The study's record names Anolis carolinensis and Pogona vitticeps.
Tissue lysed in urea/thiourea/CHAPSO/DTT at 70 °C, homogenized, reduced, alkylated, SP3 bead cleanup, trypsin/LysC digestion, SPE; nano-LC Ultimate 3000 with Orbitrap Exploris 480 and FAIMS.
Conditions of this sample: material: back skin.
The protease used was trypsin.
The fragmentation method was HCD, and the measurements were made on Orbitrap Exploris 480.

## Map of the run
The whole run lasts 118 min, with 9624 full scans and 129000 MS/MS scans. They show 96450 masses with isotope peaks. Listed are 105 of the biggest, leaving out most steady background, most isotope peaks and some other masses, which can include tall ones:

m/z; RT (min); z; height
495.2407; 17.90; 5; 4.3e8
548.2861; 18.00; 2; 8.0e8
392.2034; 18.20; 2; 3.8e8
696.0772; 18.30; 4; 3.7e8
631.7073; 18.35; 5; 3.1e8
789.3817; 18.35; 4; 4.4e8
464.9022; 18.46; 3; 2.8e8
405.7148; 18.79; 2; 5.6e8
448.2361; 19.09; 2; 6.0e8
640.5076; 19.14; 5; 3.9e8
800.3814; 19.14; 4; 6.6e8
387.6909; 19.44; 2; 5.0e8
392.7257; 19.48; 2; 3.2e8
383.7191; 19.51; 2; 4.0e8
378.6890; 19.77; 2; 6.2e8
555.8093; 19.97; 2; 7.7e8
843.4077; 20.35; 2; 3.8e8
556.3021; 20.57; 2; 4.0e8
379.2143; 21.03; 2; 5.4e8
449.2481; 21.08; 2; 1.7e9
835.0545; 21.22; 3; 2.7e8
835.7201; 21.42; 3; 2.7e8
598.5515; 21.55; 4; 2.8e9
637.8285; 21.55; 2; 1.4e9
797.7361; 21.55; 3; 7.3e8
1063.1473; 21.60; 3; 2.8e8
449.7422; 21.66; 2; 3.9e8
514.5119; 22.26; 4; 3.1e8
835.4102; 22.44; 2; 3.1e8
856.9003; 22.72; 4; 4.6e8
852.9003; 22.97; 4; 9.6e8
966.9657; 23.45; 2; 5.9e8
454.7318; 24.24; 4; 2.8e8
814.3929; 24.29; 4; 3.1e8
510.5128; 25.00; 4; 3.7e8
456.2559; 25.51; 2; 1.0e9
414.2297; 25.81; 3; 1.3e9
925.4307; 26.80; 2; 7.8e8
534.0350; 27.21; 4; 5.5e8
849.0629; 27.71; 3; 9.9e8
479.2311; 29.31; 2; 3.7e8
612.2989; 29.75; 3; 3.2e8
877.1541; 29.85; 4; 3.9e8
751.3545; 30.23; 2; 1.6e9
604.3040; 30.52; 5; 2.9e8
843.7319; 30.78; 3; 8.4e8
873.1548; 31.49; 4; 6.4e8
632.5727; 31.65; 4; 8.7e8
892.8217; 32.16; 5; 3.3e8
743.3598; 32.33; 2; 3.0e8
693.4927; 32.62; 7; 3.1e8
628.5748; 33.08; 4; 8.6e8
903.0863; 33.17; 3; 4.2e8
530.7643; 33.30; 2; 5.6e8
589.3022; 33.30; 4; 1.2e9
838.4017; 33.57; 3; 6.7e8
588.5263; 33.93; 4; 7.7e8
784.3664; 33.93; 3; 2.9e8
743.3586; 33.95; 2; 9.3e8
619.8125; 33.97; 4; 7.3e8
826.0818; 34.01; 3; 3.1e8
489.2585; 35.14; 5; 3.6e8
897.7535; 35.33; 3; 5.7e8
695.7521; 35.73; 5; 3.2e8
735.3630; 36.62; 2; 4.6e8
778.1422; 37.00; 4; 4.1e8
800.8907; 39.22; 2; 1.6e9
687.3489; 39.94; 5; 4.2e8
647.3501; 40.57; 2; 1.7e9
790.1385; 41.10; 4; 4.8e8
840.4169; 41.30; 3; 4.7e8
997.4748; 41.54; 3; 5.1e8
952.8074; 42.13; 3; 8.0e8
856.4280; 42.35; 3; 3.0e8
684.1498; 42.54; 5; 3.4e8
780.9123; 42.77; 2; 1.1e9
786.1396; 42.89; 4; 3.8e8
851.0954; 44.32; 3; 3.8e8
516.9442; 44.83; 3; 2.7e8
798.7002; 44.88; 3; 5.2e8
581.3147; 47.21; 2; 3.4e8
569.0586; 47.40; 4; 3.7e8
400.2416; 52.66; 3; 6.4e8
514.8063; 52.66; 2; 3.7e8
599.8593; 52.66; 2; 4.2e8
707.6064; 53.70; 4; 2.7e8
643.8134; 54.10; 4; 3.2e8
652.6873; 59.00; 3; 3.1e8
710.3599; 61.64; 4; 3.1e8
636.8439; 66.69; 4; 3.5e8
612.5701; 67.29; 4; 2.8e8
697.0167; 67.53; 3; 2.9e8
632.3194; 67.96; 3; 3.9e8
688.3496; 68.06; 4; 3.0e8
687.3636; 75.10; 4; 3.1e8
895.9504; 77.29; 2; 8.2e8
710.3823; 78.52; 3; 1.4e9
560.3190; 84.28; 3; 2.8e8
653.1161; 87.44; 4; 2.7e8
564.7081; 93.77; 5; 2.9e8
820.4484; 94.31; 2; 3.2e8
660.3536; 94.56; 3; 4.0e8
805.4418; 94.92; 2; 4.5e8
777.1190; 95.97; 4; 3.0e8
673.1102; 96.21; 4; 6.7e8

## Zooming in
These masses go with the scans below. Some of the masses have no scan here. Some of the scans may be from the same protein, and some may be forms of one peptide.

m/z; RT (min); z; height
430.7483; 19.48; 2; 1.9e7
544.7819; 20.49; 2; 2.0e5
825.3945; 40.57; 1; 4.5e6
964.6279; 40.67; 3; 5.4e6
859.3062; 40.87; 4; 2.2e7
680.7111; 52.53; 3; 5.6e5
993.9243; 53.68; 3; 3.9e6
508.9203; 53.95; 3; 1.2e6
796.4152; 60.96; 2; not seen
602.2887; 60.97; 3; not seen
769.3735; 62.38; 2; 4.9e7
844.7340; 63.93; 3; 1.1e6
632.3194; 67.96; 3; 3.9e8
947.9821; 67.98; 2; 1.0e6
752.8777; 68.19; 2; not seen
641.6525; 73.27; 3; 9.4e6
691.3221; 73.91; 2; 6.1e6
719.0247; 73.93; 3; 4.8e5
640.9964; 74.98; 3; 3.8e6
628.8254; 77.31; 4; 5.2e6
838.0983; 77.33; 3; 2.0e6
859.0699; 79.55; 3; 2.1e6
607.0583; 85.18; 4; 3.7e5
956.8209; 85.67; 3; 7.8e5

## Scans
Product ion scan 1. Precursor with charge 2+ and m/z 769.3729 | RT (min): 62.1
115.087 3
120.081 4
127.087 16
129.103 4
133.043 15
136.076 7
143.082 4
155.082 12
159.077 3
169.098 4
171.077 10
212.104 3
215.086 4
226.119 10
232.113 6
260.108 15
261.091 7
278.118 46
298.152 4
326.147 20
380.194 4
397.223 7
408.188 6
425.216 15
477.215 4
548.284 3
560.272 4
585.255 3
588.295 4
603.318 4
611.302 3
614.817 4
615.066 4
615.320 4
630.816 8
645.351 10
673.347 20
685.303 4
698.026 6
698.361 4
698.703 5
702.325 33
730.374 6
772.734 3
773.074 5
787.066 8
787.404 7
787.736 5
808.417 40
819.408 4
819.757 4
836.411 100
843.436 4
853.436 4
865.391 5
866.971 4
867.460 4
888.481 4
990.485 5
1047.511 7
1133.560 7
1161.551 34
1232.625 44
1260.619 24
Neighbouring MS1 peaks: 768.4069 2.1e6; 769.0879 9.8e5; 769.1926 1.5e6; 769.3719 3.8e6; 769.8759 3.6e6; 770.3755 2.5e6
Identified fragments: 127.087 internal PG-CO, 133.043 imm. C(cam), 136.076 imm. Y, 155.082 internal PG, 212.104 internal PGG, 260.108 y(2)-H2O, 278.118 y(2), 326.147 internal PGGN, 425.216 internal PGGNV, 630.816 b(12)^2+, 645.351 a(6), 673.347 b(6), 685.303 y(7)-NH3, 702.325 y(7), 808.417 a(7), 836.411 b(7), 865.391 y(8), 990.485 b(9), 1047.511 b(10), 1133.560 a(11), 1161.551 b(11), 1232.625 a(12), 1260.619 b(12)
Likeliest peptide: RGSVC[Carbamidomethyl]LYPGGNVC[Carbamidomethyl]V
ID confidence: 90%

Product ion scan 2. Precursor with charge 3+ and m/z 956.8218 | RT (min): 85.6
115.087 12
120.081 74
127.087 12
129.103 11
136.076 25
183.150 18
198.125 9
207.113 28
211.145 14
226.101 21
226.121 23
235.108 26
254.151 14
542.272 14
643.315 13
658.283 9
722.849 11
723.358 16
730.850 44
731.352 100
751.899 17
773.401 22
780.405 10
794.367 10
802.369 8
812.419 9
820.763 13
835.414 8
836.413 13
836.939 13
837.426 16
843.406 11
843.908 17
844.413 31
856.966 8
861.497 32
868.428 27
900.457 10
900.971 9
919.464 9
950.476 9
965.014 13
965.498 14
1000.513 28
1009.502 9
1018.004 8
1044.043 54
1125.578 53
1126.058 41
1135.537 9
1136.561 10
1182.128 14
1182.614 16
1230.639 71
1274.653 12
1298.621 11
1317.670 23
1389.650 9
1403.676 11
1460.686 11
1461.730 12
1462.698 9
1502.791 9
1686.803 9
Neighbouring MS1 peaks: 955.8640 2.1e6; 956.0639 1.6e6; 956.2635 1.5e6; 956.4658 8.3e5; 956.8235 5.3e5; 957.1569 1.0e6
Identified fragments: 120.081 imm. F, 136.076 imm. Y, 207.113 a(2), 235.108 b(2), 780.405 y(15)^2+, 836.939 y(16)^2+, 861.497 y(7), 900.971 y(17)^2+, 965.014 y(18)^2+, 1000.513 y(19)^2+, 1044.043 y(20)^2+, 1125.578 y(21)^2+, 1182.128 y(22)^2+, 1230.639 y(23)^2+, 1317.670 y(25)^2+
Likeliest peptide: AYSSPLYSAQQLAGGANRGDPVFETLR
ID confidence: 90%

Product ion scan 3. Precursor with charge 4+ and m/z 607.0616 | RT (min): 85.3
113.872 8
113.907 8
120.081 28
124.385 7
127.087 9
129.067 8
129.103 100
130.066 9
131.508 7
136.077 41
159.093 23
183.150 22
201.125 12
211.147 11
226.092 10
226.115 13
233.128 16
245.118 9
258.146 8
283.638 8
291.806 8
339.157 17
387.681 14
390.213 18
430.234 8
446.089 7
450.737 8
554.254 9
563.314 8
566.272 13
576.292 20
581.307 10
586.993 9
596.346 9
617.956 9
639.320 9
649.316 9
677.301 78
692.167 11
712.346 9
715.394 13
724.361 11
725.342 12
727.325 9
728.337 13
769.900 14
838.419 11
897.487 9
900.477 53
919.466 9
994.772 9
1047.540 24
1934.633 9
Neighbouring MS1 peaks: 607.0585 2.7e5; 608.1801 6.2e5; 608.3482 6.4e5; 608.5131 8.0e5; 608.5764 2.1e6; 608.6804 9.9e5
Identified fragments: 120.081 imm. F, 129.067 internal GA, 136.077 imm. Y, 159.093 imm. W, 183.150 internal PL-CO, 211.147 internal PL, 258.146 internal EK, 339.157 b(6)^2+, 387.681 b(7)^2+, 390.213 y(4), 450.737 y(8)^2+, 576.292 y(5), 677.301 b(6), 769.900 y(13)^2+, 900.477 y(8), 1047.540 y(9)
Likeliest peptide: DRYGGQPLFSEKFPNLWSGAR
ID confidence: 90%

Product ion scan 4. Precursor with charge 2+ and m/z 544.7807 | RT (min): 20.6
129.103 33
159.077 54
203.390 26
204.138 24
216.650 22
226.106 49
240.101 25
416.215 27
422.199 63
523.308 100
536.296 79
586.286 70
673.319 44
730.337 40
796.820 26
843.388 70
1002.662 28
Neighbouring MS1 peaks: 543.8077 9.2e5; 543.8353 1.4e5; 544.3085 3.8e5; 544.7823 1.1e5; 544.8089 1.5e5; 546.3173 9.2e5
Identified fragments: no ion series assigned
Likeliest peptide: no peptide assigned

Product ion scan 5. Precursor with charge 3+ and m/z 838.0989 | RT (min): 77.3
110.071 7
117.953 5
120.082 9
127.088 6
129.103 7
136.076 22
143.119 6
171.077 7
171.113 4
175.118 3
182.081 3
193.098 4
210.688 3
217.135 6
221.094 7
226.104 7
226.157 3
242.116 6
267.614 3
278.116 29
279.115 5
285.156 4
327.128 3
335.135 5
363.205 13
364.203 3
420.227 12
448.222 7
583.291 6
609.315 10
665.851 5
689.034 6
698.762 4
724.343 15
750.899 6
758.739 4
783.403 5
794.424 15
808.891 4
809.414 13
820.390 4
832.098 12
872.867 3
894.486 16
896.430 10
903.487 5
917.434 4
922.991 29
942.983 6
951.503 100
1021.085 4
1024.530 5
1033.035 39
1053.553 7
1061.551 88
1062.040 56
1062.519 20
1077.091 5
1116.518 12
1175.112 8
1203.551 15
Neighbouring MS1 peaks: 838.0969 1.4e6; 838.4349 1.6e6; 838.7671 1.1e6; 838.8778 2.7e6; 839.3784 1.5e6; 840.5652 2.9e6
Identified fragments: 110.071 imm. H, 120.082 imm. F, 136.076 imm. Y, 143.119 internal GL-CO, 171.113 internal GL, 175.118 y(1), 193.098 a(2), 221.094 b(2), 278.116 b(3), 285.156 internal GGLG, 335.135 internal GYGG, 448.222 b(5), 609.315 y(12)^2+, 665.851 y(13)^2+, 750.899 y(15)^2+, 794.424 y(16)^2+, 820.390 b(9)-H2O, 832.098 precursor-H2O^3+, 894.486 y(18)^2+, 922.991 y(19)^2+, 942.983 y(20)-NH3^2+, 951.503 y(20)^2+, 1024.530 y(21)-NH3^2+, 1033.035 y(21)^2+, 1061.551 y(22)^2+, 1175.112 y(25)^2+
Likeliest peptide: YGGLGYGGLSSGLLGSHSGRSGIFGR
ID confidence: 99%
Probably mixed in: NDPFSGYSGAFNC[Carbamidomethyl]LK (2+), giving 420.227 y(3), 896.430 y(8), 1116.518 y(10), 1203.551 y(11)

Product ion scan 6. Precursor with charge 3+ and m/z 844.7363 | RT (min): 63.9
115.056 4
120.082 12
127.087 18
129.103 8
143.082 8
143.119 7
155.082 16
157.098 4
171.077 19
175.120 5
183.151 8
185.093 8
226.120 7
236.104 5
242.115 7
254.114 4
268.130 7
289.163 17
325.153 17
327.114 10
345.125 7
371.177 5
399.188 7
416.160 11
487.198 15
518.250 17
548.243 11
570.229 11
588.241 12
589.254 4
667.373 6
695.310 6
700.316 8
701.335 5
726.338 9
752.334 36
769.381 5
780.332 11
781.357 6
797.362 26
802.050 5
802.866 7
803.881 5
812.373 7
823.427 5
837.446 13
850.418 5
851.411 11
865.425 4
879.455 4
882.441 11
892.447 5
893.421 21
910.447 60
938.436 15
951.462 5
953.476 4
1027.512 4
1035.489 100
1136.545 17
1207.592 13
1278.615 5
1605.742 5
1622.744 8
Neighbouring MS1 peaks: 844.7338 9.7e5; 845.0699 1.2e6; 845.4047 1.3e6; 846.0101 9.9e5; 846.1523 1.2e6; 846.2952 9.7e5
Identified fragments: 120.082 imm. F, 127.087 internal GP-CO, 129.103 internal VG-CO, 143.082 internal AA, 155.082 internal GP, 157.098 internal VG, 175.120 y(1), 183.151 a(2), 185.093 internal PS, 242.115 internal GPS, 289.163 y(2), 327.114 internal PSC[Carbamidomethyl]-H2O, 345.125 internal PSC[Carbamidomethyl], 371.177 b(3), 416.160 internal PSC[Carbamidomethyl]A, 487.198 internal PSC[Carbamidomethyl]AA, 518.250 y(10)^2+, 548.243 y(5), 695.310 y(6), 726.338 b(7), 752.334 y(7), 780.332 b(8)-NH3, 797.362 b(8), 802.866 y(16)-H2O^2+, 812.373 y(24)^3+, 851.411 y(8), 892.447 b(9)-H2O, 893.421 b(9)-NH3, 910.447 b(9), 938.436 y(9), 1035.489 y(10), 1136.545 y(11), 1207.592 y(12), 1278.615 y(13), 1622.744 y(16)
Likeliest peptide: PIC[Carbamidomethyl]GPSNAIPSC[Carbamidomethyl]AATPSVGFGSDNR
ID confidence: 90%

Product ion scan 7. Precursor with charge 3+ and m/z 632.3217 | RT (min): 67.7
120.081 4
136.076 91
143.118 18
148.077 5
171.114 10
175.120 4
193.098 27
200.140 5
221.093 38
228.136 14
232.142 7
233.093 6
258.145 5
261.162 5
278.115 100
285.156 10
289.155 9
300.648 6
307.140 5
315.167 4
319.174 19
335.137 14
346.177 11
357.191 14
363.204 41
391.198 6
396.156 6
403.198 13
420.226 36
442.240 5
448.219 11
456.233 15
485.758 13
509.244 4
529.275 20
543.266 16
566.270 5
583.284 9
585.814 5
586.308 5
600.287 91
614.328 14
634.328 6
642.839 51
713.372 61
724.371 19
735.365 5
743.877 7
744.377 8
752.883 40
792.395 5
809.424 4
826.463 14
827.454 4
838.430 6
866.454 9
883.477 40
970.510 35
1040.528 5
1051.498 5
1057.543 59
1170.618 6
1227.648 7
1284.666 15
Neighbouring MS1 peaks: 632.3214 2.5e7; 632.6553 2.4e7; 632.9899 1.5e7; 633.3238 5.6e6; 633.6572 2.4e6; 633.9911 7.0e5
Against scan 5, the neutral mass is about 617.33 Da lighter. Shared peaks include scan 5's b(2), b(3), b(5) and y(1). Shifted by that mass, divided by the ion's charge: that scan's y(12)^2+ to 300.648 (y(6)^2+ here), y(13)^2+ to 357.191 (y(7)^2+ here), y(15)^2+ to 442.240 (y(9)^2+ here), y(16)^2+ to 485.758 (y(10)^2+ here), y(18)^2+ to 585.814 (y(12)^2+ here).
Identified fragments: 136.076 imm. Y, 143.118 internal GL-CO, 171.114 internal GL, 175.120 y(1), 193.098 a(2), 221.093 b(2), 228.136 internal GGL, 232.142 y(2), 258.145 internal GLS, 278.115 b(3), 285.156 internal GGLG, 300.648 y(6)^2+, 315.167 internal GGLS, 319.174 y(3), 335.137 internal GYGG, 357.191 y(7)^2+, 363.204 a(4), 391.198 b(4), 420.226 a(5), 442.240 y(9)^2+, 448.219 b(5), 456.233 y(4), 485.758 y(10)^2+, 529.275 y(11)^2+, 543.266 y(5), 585.814 y(12)^2+, 600.287 y(6), 614.328 y(13)^2+, 634.328 y(14)-NH3^2+, 642.839 y(14)^2+, 713.372 y(7), 724.371 y(15)^2+, 743.877 y(16)-H2O^2+, 744.377 y(16)-H2O^2+ iso1, 752.883 y(16)^2+, 809.424 y(17)^2+, 826.463 y(8), 883.477 y(9), 970.510 y(10), 1051.498 b(12)-H2O, 1057.543 y(11), 1170.618 y(12), 1227.648 y(13), 1284.666 y(14)
Likeliest peptide: YGGLGYGGLSSGLLGSHSGR
ID confidence: 99%

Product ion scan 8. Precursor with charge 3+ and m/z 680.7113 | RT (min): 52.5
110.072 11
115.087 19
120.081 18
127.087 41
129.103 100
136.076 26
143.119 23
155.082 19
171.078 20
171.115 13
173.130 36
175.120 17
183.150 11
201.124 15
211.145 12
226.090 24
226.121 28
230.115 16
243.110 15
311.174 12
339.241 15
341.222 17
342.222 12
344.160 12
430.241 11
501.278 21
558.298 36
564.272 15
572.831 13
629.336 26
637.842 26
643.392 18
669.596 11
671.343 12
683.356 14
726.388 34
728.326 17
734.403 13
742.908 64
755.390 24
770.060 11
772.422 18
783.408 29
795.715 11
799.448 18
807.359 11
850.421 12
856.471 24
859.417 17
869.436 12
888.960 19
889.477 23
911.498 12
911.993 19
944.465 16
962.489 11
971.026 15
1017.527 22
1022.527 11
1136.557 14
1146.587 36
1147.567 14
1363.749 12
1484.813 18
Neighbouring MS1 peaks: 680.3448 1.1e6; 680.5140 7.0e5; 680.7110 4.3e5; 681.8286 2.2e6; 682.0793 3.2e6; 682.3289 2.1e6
Identified fragments: 173.130 a(2), 175.120 y(1), 201.124 b(2), 311.174 b(3)-H2O, 339.241 internal PLK, 344.160 internal TQN, 629.336 y(11)-NH3^2+, 637.842 y(11)^2+, 643.392 y(5), 734.403 y(13)-NH3^2+, 742.908 y(13)^2+, 772.422 y(6), 799.448 y(14)^2+, 856.471 y(15)^2+, 911.498 y(16)-H2O^2+, 911.993 y(16)-NH3^2+, 971.026 y(17)^2+, 1017.527 y(9), 1146.587 y(10), 1484.813 y(13)
Likeliest peptide: VTQNLPLKEGSTENQLLR
ID confidence: 99%

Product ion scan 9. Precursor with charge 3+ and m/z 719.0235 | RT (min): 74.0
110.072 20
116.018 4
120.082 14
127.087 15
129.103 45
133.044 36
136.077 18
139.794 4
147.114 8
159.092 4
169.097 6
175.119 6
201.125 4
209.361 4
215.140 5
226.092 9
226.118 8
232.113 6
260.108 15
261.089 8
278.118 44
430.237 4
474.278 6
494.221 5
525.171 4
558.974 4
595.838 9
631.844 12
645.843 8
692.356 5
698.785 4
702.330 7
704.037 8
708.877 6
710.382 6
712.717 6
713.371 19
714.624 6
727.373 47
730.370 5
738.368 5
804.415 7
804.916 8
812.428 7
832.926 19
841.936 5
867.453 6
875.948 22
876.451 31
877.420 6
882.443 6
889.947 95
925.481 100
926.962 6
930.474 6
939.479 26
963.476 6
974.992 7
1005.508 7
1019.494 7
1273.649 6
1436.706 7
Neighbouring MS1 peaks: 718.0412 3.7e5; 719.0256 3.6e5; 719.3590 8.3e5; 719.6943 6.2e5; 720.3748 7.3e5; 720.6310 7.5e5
Compared with scan 1, the neutral mass is about 617.32 Da heavier. Shared peaks include scan 1's y(2) and y(7). Shifted by that mass, divided by the ion's charge: that scan's b(12)^2+ to 939.479 (b(18)^2+ here).
Identified fragments: 120.082 imm. F, 133.044 imm. C(cam), 136.077 imm. Y, 260.108 y(2)-H2O, 278.118 y(2), 645.843 b(12)^2+, 702.330 y(7), 727.373 b(13)^2+, 804.415 b(15)^2+, 804.916 b(15)^2+ iso1, 832.926 b(16)^2+, 889.947 b(17)^2+, 930.474 b(18)-H2O^2+, 939.479 b(18)^2+, 1019.494 b(19)^2+, 1273.649 b(12)-NH3, 1436.706 b(13)-NH3
Likeliest peptide: SGIFGRRGSVC[Carbamidomethyl]LYPGGNVC[Carbamidomethyl]V
ID confidence: 90%

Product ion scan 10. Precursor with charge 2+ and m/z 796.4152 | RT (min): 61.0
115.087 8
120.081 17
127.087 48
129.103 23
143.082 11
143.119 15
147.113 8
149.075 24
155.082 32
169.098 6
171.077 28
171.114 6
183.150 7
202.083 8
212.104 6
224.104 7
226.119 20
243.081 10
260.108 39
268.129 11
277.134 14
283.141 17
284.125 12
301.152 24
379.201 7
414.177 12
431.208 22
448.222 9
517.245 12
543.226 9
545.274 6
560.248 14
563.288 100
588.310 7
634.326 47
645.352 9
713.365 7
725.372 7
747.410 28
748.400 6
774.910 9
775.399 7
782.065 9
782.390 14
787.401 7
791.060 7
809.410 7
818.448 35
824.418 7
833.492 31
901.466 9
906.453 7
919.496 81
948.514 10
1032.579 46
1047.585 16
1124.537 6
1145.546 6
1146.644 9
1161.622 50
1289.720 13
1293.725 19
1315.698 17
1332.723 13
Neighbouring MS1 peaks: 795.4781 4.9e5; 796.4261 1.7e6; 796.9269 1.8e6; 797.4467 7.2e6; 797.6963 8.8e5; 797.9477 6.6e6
Identified fragments: no ion series assigned
Likeliest peptide: no reliable match

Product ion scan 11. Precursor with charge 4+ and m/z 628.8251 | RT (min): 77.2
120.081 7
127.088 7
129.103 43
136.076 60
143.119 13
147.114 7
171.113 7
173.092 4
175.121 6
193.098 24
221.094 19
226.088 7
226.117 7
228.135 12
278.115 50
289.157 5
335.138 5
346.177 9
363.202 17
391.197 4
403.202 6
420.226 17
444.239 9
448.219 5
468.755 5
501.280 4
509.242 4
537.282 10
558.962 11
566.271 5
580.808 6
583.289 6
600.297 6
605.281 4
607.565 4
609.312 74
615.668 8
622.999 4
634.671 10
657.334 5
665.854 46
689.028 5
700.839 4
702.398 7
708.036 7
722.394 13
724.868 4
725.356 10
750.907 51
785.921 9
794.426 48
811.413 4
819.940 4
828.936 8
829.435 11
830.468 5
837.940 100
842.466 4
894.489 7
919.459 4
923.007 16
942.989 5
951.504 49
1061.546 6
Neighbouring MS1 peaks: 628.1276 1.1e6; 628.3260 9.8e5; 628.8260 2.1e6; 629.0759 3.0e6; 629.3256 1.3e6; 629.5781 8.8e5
Same neutral mass as scan 5, in a different charge state and at about the same time. Shared peaks include that scan's y(1), y(12)^2+, y(13)^2+, y(15)^2+, y(16)^2+, y(18)^2+, y(20)^2+ and y(22)^2+.
Identified fragments: 120.081 imm. F, 136.076 imm. Y, 143.119 internal GL-CO, 171.113 internal GL, 175.121 y(1), 193.098 a(2), 221.094 b(2), 228.135 internal GGL, 278.115 b(3), 335.138 internal GYGG, 363.202 a(4), 391.197 b(4), 420.226 a(5), 444.239 y(13)^3+, 448.219 b(5), 468.755 y(9)^2+, 537.282 y(10)^2+, 558.962 y(17)^3+, 580.808 y(11)^2+, 609.312 y(12)^2+, 615.668 y(19)^3+, 634.671 y(20)^3+, 657.334 y(13)-NH3^2+, 665.854 y(13)^2+, 689.028 y(21)^3+, 708.036 y(22)^3+, 722.394 y(14)^2+, 750.907 y(15)^2+, 794.426 y(16)^2+, 828.936 y(17)-H2O^2+, 829.435 y(17)-NH3^2+, 837.940 y(17)^2+, 894.489 y(18)^2+, 942.989 y(20)-NH3^2+, 951.504 y(20)^2+, 1061.546 y(22)^2+
Likeliest peptide: YGGLGYGGLSSGLLGSHSGRSGIFGR
ID confidence: 99%

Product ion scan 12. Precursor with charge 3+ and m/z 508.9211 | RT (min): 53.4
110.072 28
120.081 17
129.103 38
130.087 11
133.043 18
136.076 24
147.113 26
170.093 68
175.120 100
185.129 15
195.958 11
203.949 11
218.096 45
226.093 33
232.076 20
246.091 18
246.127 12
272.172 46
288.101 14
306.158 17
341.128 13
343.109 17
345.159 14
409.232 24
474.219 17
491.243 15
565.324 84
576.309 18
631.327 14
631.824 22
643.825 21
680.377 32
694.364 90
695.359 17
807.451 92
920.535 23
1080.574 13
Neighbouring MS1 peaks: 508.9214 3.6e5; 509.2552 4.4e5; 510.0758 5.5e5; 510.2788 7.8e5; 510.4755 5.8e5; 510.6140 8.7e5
Identified fragments: 110.072 imm. H, 133.043 imm. C(cam), 175.120 y(1), 218.096 a(2), 232.076 internal AC[Carbamidomethyl], 246.091 b(2), 272.172 y(2), 345.159 internal AC[Carbamidomethyl]I, 409.232 y(3), 565.324 y(5), 576.309 y(10)^2+, 631.327 y(11)-H2O^2+, 631.824 y(11)-NH3^2+, 694.364 y(6), 807.451 y(7), 920.535 y(8), 1080.574 y(9)
Likeliest peptide: NMQAC[Carbamidomethyl]ILEGVHPR
ID confidence: 99%

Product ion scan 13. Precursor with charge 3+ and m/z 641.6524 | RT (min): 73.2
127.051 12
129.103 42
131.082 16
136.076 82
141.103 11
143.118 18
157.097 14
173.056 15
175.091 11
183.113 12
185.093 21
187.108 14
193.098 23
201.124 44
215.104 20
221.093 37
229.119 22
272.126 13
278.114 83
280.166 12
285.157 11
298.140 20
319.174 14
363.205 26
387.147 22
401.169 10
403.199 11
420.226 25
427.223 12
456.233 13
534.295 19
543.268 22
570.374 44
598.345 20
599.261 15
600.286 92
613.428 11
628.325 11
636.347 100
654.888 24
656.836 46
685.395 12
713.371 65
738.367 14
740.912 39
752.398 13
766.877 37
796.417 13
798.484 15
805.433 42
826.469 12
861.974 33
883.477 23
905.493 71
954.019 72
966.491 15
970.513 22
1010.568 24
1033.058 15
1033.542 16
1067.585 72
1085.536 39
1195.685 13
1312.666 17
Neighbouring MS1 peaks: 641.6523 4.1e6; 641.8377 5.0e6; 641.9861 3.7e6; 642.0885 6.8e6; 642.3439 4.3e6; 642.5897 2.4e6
Relative to scan 7, this peptide measures about 27.99 Da heavier. The peaks in common include that scan's b(3), y(3), y(4), y(5), y(6), y(7), y(9) and y(10). Shifted by that mass, divided by the ion's charge: that scan's y(11) to 1085.536, y(13)^2+ to 628.325, y(14) to 1312.666, y(14)^2+ to 656.836, y(15)^2+ to 738.367.
Identified fragments: 136.076 imm. Y, 193.098 a(2), 221.093 b(2), 278.114 b(3), 285.157 internal GGLG, 319.174 y(3), 456.233 y(4), 543.268 y(5), 600.286 y(6), 628.325 y(13)^2+, 656.836 y(14)^2+, 713.371 y(7), 738.367 y(15)^2+, 766.877 y(16)^2+, 883.477 y(9), 970.513 y(10), 1085.536 y(11), 1312.666 y(14)
Likeliest peptide: YGGLGYGGLS[Formyl]SGLLGSHSGR
ID confidence: 85%

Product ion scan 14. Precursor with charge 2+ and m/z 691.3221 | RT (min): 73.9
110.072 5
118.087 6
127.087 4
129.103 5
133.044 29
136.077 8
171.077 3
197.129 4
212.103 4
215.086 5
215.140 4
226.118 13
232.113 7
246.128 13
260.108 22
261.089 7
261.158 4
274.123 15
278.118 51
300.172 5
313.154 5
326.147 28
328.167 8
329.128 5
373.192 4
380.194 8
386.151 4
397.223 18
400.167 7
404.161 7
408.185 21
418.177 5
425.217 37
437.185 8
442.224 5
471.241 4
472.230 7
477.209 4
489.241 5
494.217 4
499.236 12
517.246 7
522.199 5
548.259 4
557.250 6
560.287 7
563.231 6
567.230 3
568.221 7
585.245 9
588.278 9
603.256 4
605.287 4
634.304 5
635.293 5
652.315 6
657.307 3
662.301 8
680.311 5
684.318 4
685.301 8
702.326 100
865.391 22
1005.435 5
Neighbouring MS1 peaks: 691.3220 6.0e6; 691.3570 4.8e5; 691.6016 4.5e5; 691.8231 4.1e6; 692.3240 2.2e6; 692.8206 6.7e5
Compared with scan 1, this peptide measures about 156.10 Da lighter. Recurring here: scan 1's y(2), y(7) and y(8). Moved by the same mass: that scan's b(6) to 517.246 (b(5) here), b(7) to 680.311 (b(6) here).
Identified fragments: 118.087 y(1), 133.044 imm. C(cam), 136.077 imm. Y, 212.103 internal PGG, 226.118 b(3)-H2O, 260.108 y(2)-H2O, 278.118 y(2), 326.147 internal PGGN, 373.192 internal VC[Carbamidomethyl]L, 386.151 b(4)-H2O, 404.161 b(4), 425.217 internal PGGNV, 437.185 internal C[Carbamidomethyl]LY, 499.236 b(5)-H2O, 517.246 b(5), 585.245 internal PGGNVC[Carbamidomethyl], 652.315 a(6), 662.301 b(6)-H2O, 680.311 b(6), 685.301 y(7)-NH3, 702.326 y(7), 865.391 y(8)
Likeliest peptide: GSVC[Carbamidomethyl]LYPGGNVC[Carbamidomethyl]V
ID confidence: 99%

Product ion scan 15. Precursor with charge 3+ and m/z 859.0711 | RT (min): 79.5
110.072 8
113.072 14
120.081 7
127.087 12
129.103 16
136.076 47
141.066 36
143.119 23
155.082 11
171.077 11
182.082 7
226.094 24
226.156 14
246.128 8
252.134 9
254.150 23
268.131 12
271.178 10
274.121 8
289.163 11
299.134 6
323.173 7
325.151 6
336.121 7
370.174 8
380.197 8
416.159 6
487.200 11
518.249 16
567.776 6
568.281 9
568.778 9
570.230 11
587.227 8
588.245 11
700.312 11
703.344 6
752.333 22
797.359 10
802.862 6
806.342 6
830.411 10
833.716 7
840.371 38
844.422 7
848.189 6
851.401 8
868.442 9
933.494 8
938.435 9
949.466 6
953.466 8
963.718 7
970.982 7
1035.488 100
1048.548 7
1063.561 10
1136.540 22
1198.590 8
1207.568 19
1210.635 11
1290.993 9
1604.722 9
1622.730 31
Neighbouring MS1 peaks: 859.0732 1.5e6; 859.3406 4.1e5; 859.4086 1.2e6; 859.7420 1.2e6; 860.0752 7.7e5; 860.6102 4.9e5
Identified fragments: 113.072 a(1), 120.081 imm. F, 127.087 internal GP-CO, 141.066 b(1), 155.082 internal GP, 226.156 a(2), 246.128 internal IC[Carbamidomethyl]-CO, 254.150 b(2), 274.121 internal IC[Carbamidomethyl], 289.163 y(2), 299.134 internal PSN, 370.174 internal PSNA, 416.159 internal PSC[Carbamidomethyl]A, 487.200 internal PSC[Carbamidomethyl]AA, 518.249 y(10)^2+, 568.778 y(11)^2+, 588.245 internal PSC[Carbamidomethyl]AAT, 752.333 y(7), 802.862 y(16)-H2O^2+, 840.371 b(8), 851.401 y(8), 938.435 y(9), 953.466 b(9), 1035.488 y(10), 1136.540 y(11), 1207.568 y(12), 1604.722 y(16)-H2O, 1622.730 y(16)
Likeliest peptide: [Carbamyl]-PIC[Carbamidomethyl]GPSNAIPSC[Carbamidomethyl]AATPSVGFGSDNR
ID confidence: 35%

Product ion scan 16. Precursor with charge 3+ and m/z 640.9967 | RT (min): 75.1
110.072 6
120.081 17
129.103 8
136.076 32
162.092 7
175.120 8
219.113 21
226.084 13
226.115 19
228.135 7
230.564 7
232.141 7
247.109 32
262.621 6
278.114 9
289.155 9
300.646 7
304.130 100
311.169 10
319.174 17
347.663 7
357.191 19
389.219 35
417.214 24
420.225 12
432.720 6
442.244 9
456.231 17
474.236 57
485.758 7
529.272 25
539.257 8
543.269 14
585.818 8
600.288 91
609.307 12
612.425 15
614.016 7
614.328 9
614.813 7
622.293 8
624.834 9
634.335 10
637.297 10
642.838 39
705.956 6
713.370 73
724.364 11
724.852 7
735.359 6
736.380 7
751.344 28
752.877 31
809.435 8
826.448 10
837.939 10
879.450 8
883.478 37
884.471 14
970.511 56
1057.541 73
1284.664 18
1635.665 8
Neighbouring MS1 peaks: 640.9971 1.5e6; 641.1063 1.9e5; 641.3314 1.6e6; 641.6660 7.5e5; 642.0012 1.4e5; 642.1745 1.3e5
Compared with scan 7, the neutral mass is about 26.03 Da heavier. The peaks in common include that scan's y(11)^2+, y(12)^2+, y(13)^2+, y(14), y(14)^2+, y(15)^2+, y(16)^2+ and y(17)^2+. Moved by the same mass: scan 7's b(4) to 417.214, b(5) to 474.236.
Identified fragments: 110.072 imm. H, 136.076 imm. Y, 162.092 a(1), 175.120 y(1), 219.113 a(2), 228.135 internal GGL, 232.141 y(2), 247.109 b(2), 278.114 internal GYG, 300.646 y(6)^2+, 304.130 b(3), 319.174 y(3), 357.191 y(7)^2+, 389.219 a(4), 417.214 b(4), 442.244 y(9)^2+, 456.231 y(4), 474.236 b(5), 485.758 y(10)^2+, 529.272 y(11)^2+, 543.269 y(5), 585.818 y(12)^2+, 600.288 y(6), 609.307 a(6), 614.328 y(13)^2+, 634.335 y(14)-NH3^2+, 637.297 b(6), 642.838 y(14)^2+, 713.370 y(7), 724.364 y(15)^2+, 751.344 b(8), 752.877 y(16)^2+, 809.435 y(17)^2+, 826.448 y(8), 837.939 y(18)^2+, 883.478 y(9), 970.511 y(10), 1057.541 y(11), 1284.664 y(14)
Likeliest peptide: [Delta:H(2)C(2)]-YGGLGYGGLSSGLLGSHSGR
ID confidence: 90%

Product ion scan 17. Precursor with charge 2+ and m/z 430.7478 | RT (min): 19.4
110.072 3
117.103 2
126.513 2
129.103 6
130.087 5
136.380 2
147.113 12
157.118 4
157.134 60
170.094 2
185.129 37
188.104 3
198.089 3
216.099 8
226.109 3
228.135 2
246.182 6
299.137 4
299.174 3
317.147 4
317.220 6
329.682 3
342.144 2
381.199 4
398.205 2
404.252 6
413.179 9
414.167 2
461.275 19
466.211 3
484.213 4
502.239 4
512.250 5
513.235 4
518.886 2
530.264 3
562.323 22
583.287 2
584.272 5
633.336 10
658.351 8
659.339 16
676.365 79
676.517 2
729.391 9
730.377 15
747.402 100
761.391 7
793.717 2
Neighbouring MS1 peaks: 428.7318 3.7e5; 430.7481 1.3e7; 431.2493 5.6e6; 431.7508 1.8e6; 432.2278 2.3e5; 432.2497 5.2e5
Identified fragments: 129.103 y(1)-H2O, 130.087 y(1)-NH3, 147.113 y(1), 157.134 a(2), 185.129 b(2), 188.104 internal NT-CO, 198.089 internal NT-H2O, 216.099 internal NT, 246.182 y(2), 299.137 internal NTT-H2O, 299.174 b(3), 317.147 internal NTT, 329.682 y(6)-H2O^2+, 562.323 y(5), 658.351 y(6)-H2O, 659.339 y(6)-NH3, 676.365 y(6), 729.391 y(7)-H2O, 730.377 y(7)-NH3, 747.402 y(7)
Likeliest peptide: LANNTTVK
ID confidence: 98%

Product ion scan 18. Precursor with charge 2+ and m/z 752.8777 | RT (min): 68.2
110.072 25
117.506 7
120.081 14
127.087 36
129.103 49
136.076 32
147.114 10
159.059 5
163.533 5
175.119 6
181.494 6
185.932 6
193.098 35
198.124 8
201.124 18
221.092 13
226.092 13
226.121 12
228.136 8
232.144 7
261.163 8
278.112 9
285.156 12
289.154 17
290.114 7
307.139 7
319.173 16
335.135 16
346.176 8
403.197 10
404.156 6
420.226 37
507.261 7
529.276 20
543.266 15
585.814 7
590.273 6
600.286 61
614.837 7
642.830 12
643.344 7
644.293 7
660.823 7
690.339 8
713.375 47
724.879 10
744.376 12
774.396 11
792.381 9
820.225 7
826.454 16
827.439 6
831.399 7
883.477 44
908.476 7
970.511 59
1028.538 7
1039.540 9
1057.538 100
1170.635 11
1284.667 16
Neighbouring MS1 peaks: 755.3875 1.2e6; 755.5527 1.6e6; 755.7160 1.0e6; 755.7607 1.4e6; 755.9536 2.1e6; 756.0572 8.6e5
Relative to scan 7, this peptide measures about 390.20 Da lighter. Shared peaks include that scan's y(9), y(10), y(11), y(11)^2+, y(12), y(12)^2+, y(14) and y(14)^2+.
Identified fragments: 110.072 imm. H, 136.076 imm. Y, 175.119 y(1), 193.098 a(2), 201.124 internal LS, 221.092 b(2), 228.136 internal GGL, 232.144 y(2), 278.112 b(3), 307.139 a(4), 319.173 y(3), 335.135 b(4), 529.276 y(11)^2+, 543.266 y(5), 585.814 y(12)^2+, 600.286 y(6), 642.830 y(14)^2+, 713.375 y(7), 744.376 precursor-NH3^2+, 792.381 b(9), 826.454 y(8), 883.477 y(9), 970.511 y(10), 1039.540 y(11)-H2O, 1057.538 y(11), 1170.635 y(12), 1284.667 y(14)
Likeliest peptide: GYGGLSSGLLGSHSGR
ID confidence: 99%

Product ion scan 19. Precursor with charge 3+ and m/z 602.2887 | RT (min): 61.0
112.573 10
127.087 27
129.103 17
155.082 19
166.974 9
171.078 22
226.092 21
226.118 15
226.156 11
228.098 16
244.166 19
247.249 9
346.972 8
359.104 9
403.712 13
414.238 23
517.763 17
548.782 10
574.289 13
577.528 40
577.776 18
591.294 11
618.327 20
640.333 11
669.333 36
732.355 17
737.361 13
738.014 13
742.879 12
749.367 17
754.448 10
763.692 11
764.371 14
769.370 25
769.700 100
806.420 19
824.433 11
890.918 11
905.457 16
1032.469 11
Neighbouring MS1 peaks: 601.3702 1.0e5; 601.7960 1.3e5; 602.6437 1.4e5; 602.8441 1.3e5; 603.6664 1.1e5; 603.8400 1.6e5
Identified fragments: no ion series assigned
Likeliest peptide: unknown

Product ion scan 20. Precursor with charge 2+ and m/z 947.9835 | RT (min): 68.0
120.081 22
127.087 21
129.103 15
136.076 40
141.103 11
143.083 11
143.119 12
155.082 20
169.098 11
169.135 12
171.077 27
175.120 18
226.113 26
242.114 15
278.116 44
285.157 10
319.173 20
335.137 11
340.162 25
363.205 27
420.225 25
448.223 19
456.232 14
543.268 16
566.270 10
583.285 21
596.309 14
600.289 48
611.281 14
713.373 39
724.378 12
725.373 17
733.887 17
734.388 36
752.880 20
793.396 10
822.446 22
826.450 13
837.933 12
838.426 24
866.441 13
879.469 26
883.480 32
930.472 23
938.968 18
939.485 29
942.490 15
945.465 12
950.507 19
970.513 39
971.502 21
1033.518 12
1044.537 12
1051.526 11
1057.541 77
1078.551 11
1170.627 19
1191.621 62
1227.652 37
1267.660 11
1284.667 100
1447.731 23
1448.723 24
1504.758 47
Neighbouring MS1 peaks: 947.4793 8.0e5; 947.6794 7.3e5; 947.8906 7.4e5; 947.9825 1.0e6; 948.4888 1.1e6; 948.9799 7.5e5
The same neutral mass as scan 7, in a different charge state and at about the same time. Recurring here: scan 7's y(9), y(10), y(11), y(12), y(13), y(14), y(15)^2+ and y(16)^2+.
Identified fragments: 136.076 imm. Y, 175.120 y(1), 278.116 b(3), 285.157 internal GGLG, 319.173 y(3), 335.137 internal GYGG, 420.225 a(5), 448.223 b(5), 456.232 y(4), 543.268 y(5), 600.289 y(6), 611.281 b(6), 713.373 y(7), 724.378 y(15)^2+, 752.880 y(16)^2+, 826.450 y(8), 837.933 y(18)^2+, 838.426 b(9), 866.441 y(19)^2+, 883.480 y(9), 938.968 precursor-H2O^2+, 970.513 y(10), 1057.541 y(11), 1170.627 y(12), 1227.652 y(13), 1267.660 y(14)-NH3, 1284.667 y(14), 1447.731 y(15), 1448.723 y(15) iso1, 1504.758 y(16)
Likeliest peptide: YGGLGYGGLSSGLLGSHSGR
ID confidence: 99%

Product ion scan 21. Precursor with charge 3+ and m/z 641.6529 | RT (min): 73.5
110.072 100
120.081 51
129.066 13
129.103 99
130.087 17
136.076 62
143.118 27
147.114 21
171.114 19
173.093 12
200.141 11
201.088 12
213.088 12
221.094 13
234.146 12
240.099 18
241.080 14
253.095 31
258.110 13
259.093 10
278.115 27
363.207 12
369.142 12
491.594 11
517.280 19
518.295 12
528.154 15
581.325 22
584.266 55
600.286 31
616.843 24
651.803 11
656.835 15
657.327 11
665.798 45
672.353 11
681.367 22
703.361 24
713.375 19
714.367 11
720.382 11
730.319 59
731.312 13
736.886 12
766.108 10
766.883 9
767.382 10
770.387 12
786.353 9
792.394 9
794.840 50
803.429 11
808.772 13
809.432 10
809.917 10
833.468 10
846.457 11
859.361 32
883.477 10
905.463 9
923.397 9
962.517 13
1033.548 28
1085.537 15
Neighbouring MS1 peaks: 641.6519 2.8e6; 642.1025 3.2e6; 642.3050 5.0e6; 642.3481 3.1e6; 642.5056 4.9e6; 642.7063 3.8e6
Identified fragments: 110.072 imm. H, 136.076 imm. Y, 221.094 b(2), 278.115 b(3), 600.286 y(6), 656.835 y(14)^2+, 713.375 y(7), 766.883 y(16)^2+, 767.382 y(16)^2+ iso1, 809.432 y(8)-NH3, 883.477 y(9), 1085.537 y(11)
Likeliest peptide: YGGLGYGGLS[Formyl]SGLLGSHSGR
ID confidence: 20%
Other contenders: YGGLGYGGLSS[Formyl]GLLGSHSGR, 20%
These differ only in where the modification sits.

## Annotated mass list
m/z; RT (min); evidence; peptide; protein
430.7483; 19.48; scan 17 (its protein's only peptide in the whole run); LANNTTVK; ZNF532 (rests on one peptide)
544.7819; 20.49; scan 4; unassigned; -
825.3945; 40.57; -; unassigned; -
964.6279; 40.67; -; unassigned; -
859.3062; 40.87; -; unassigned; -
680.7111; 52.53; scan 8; VTQNLPLKEGSTENQLLR; HNRNPUL2
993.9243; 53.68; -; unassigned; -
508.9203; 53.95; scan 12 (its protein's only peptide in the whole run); NMQAC[Carbamidomethyl]ILEGVHPR; HSPB3 (rests on one peptide)
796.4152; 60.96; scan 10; unassigned; -
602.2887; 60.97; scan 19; unassigned; -
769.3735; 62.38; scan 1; RGSVC[Carbamidomethyl]LYPGGNVC[Carbamidomethyl]V; Uncharacterized protein (A0ABM5F4W3)
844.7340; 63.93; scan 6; PIC[Carbamidomethyl]GPSNAIPSC[Carbamidomethyl]AATPSVGFGSDNR; Uncharacterized protein (A0ABM5F4W3)
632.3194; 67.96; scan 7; YGGLGYGGLSSGLLGSHSGR; Uncharacterized protein (A0ABM5F4W3)
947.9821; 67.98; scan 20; YGGLGYGGLSSGLLGSHSGR; Uncharacterized protein (A0ABM5F4W3)
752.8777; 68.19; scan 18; GYGGLSSGLLGSHSGR; Uncharacterized protein (A0ABM5F4W3)
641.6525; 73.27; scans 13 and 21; YGGLGYGGLS[Formyl]SGLLGSHSGR; Uncharacterized protein (A0ABM5F4W3)
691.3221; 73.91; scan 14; GSVC[Carbamidomethyl]LYPGGNVC[Carbamidomethyl]V; Uncharacterized protein (A0ABM5F4W3)
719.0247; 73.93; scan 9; SGIFGRRGSVC[Carbamidomethyl]LYPGGNVC[Carbamidomethyl]V; Uncharacterized protein (A0ABM5F4W3)
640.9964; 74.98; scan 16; [Delta:H(2)C(2)]-YGGLGYGGLSSGLLGSHSGR; Uncharacterized protein (A0ABM5F4W3)
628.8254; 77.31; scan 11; YGGLGYGGLSSGLLGSHSGRSGIFGR; Uncharacterized protein (A0ABM5F4W3)
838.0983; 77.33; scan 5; YGGLGYGGLSSGLLGSHSGRSGIFGR; Uncharacterized protein (A0ABM5F4W3)
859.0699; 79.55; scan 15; [Carbamyl]-PIC[Carbamidomethyl]GPSNAIPSC[Carbamidomethyl]AATPSVGFGSDNR (only a guess); Uncharacterized protein (A0ABM5F4W3), if the peptide is right
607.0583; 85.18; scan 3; DRYGGQPLFSEKFPNLWSGAR; HNRNPUL2
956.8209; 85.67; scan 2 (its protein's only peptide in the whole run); AYSSPLYSAQQLAGGANRGDPVFETLR; STAC3 (rests on one peptide)

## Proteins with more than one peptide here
- Scans 1, 5, 6, 7, 9, 11, 13, 14, 16, 18 and 20: 7 peptides of Uncharacterized protein (LOC140702845, A0ABM5F4W3). These scans cover residues 52-76 and 164-203 of its 203 residues. Scans 15 and 21 may belong here too.
- Scans 3 and 8: 2 peptides of Heterogeneous nuclear ribonucleoprotein U-like protein 2 isoform X1 (HNRNPUL2, A0ABM5F445). These scans cover residues 281-301 and 317-334 of its 793 residues.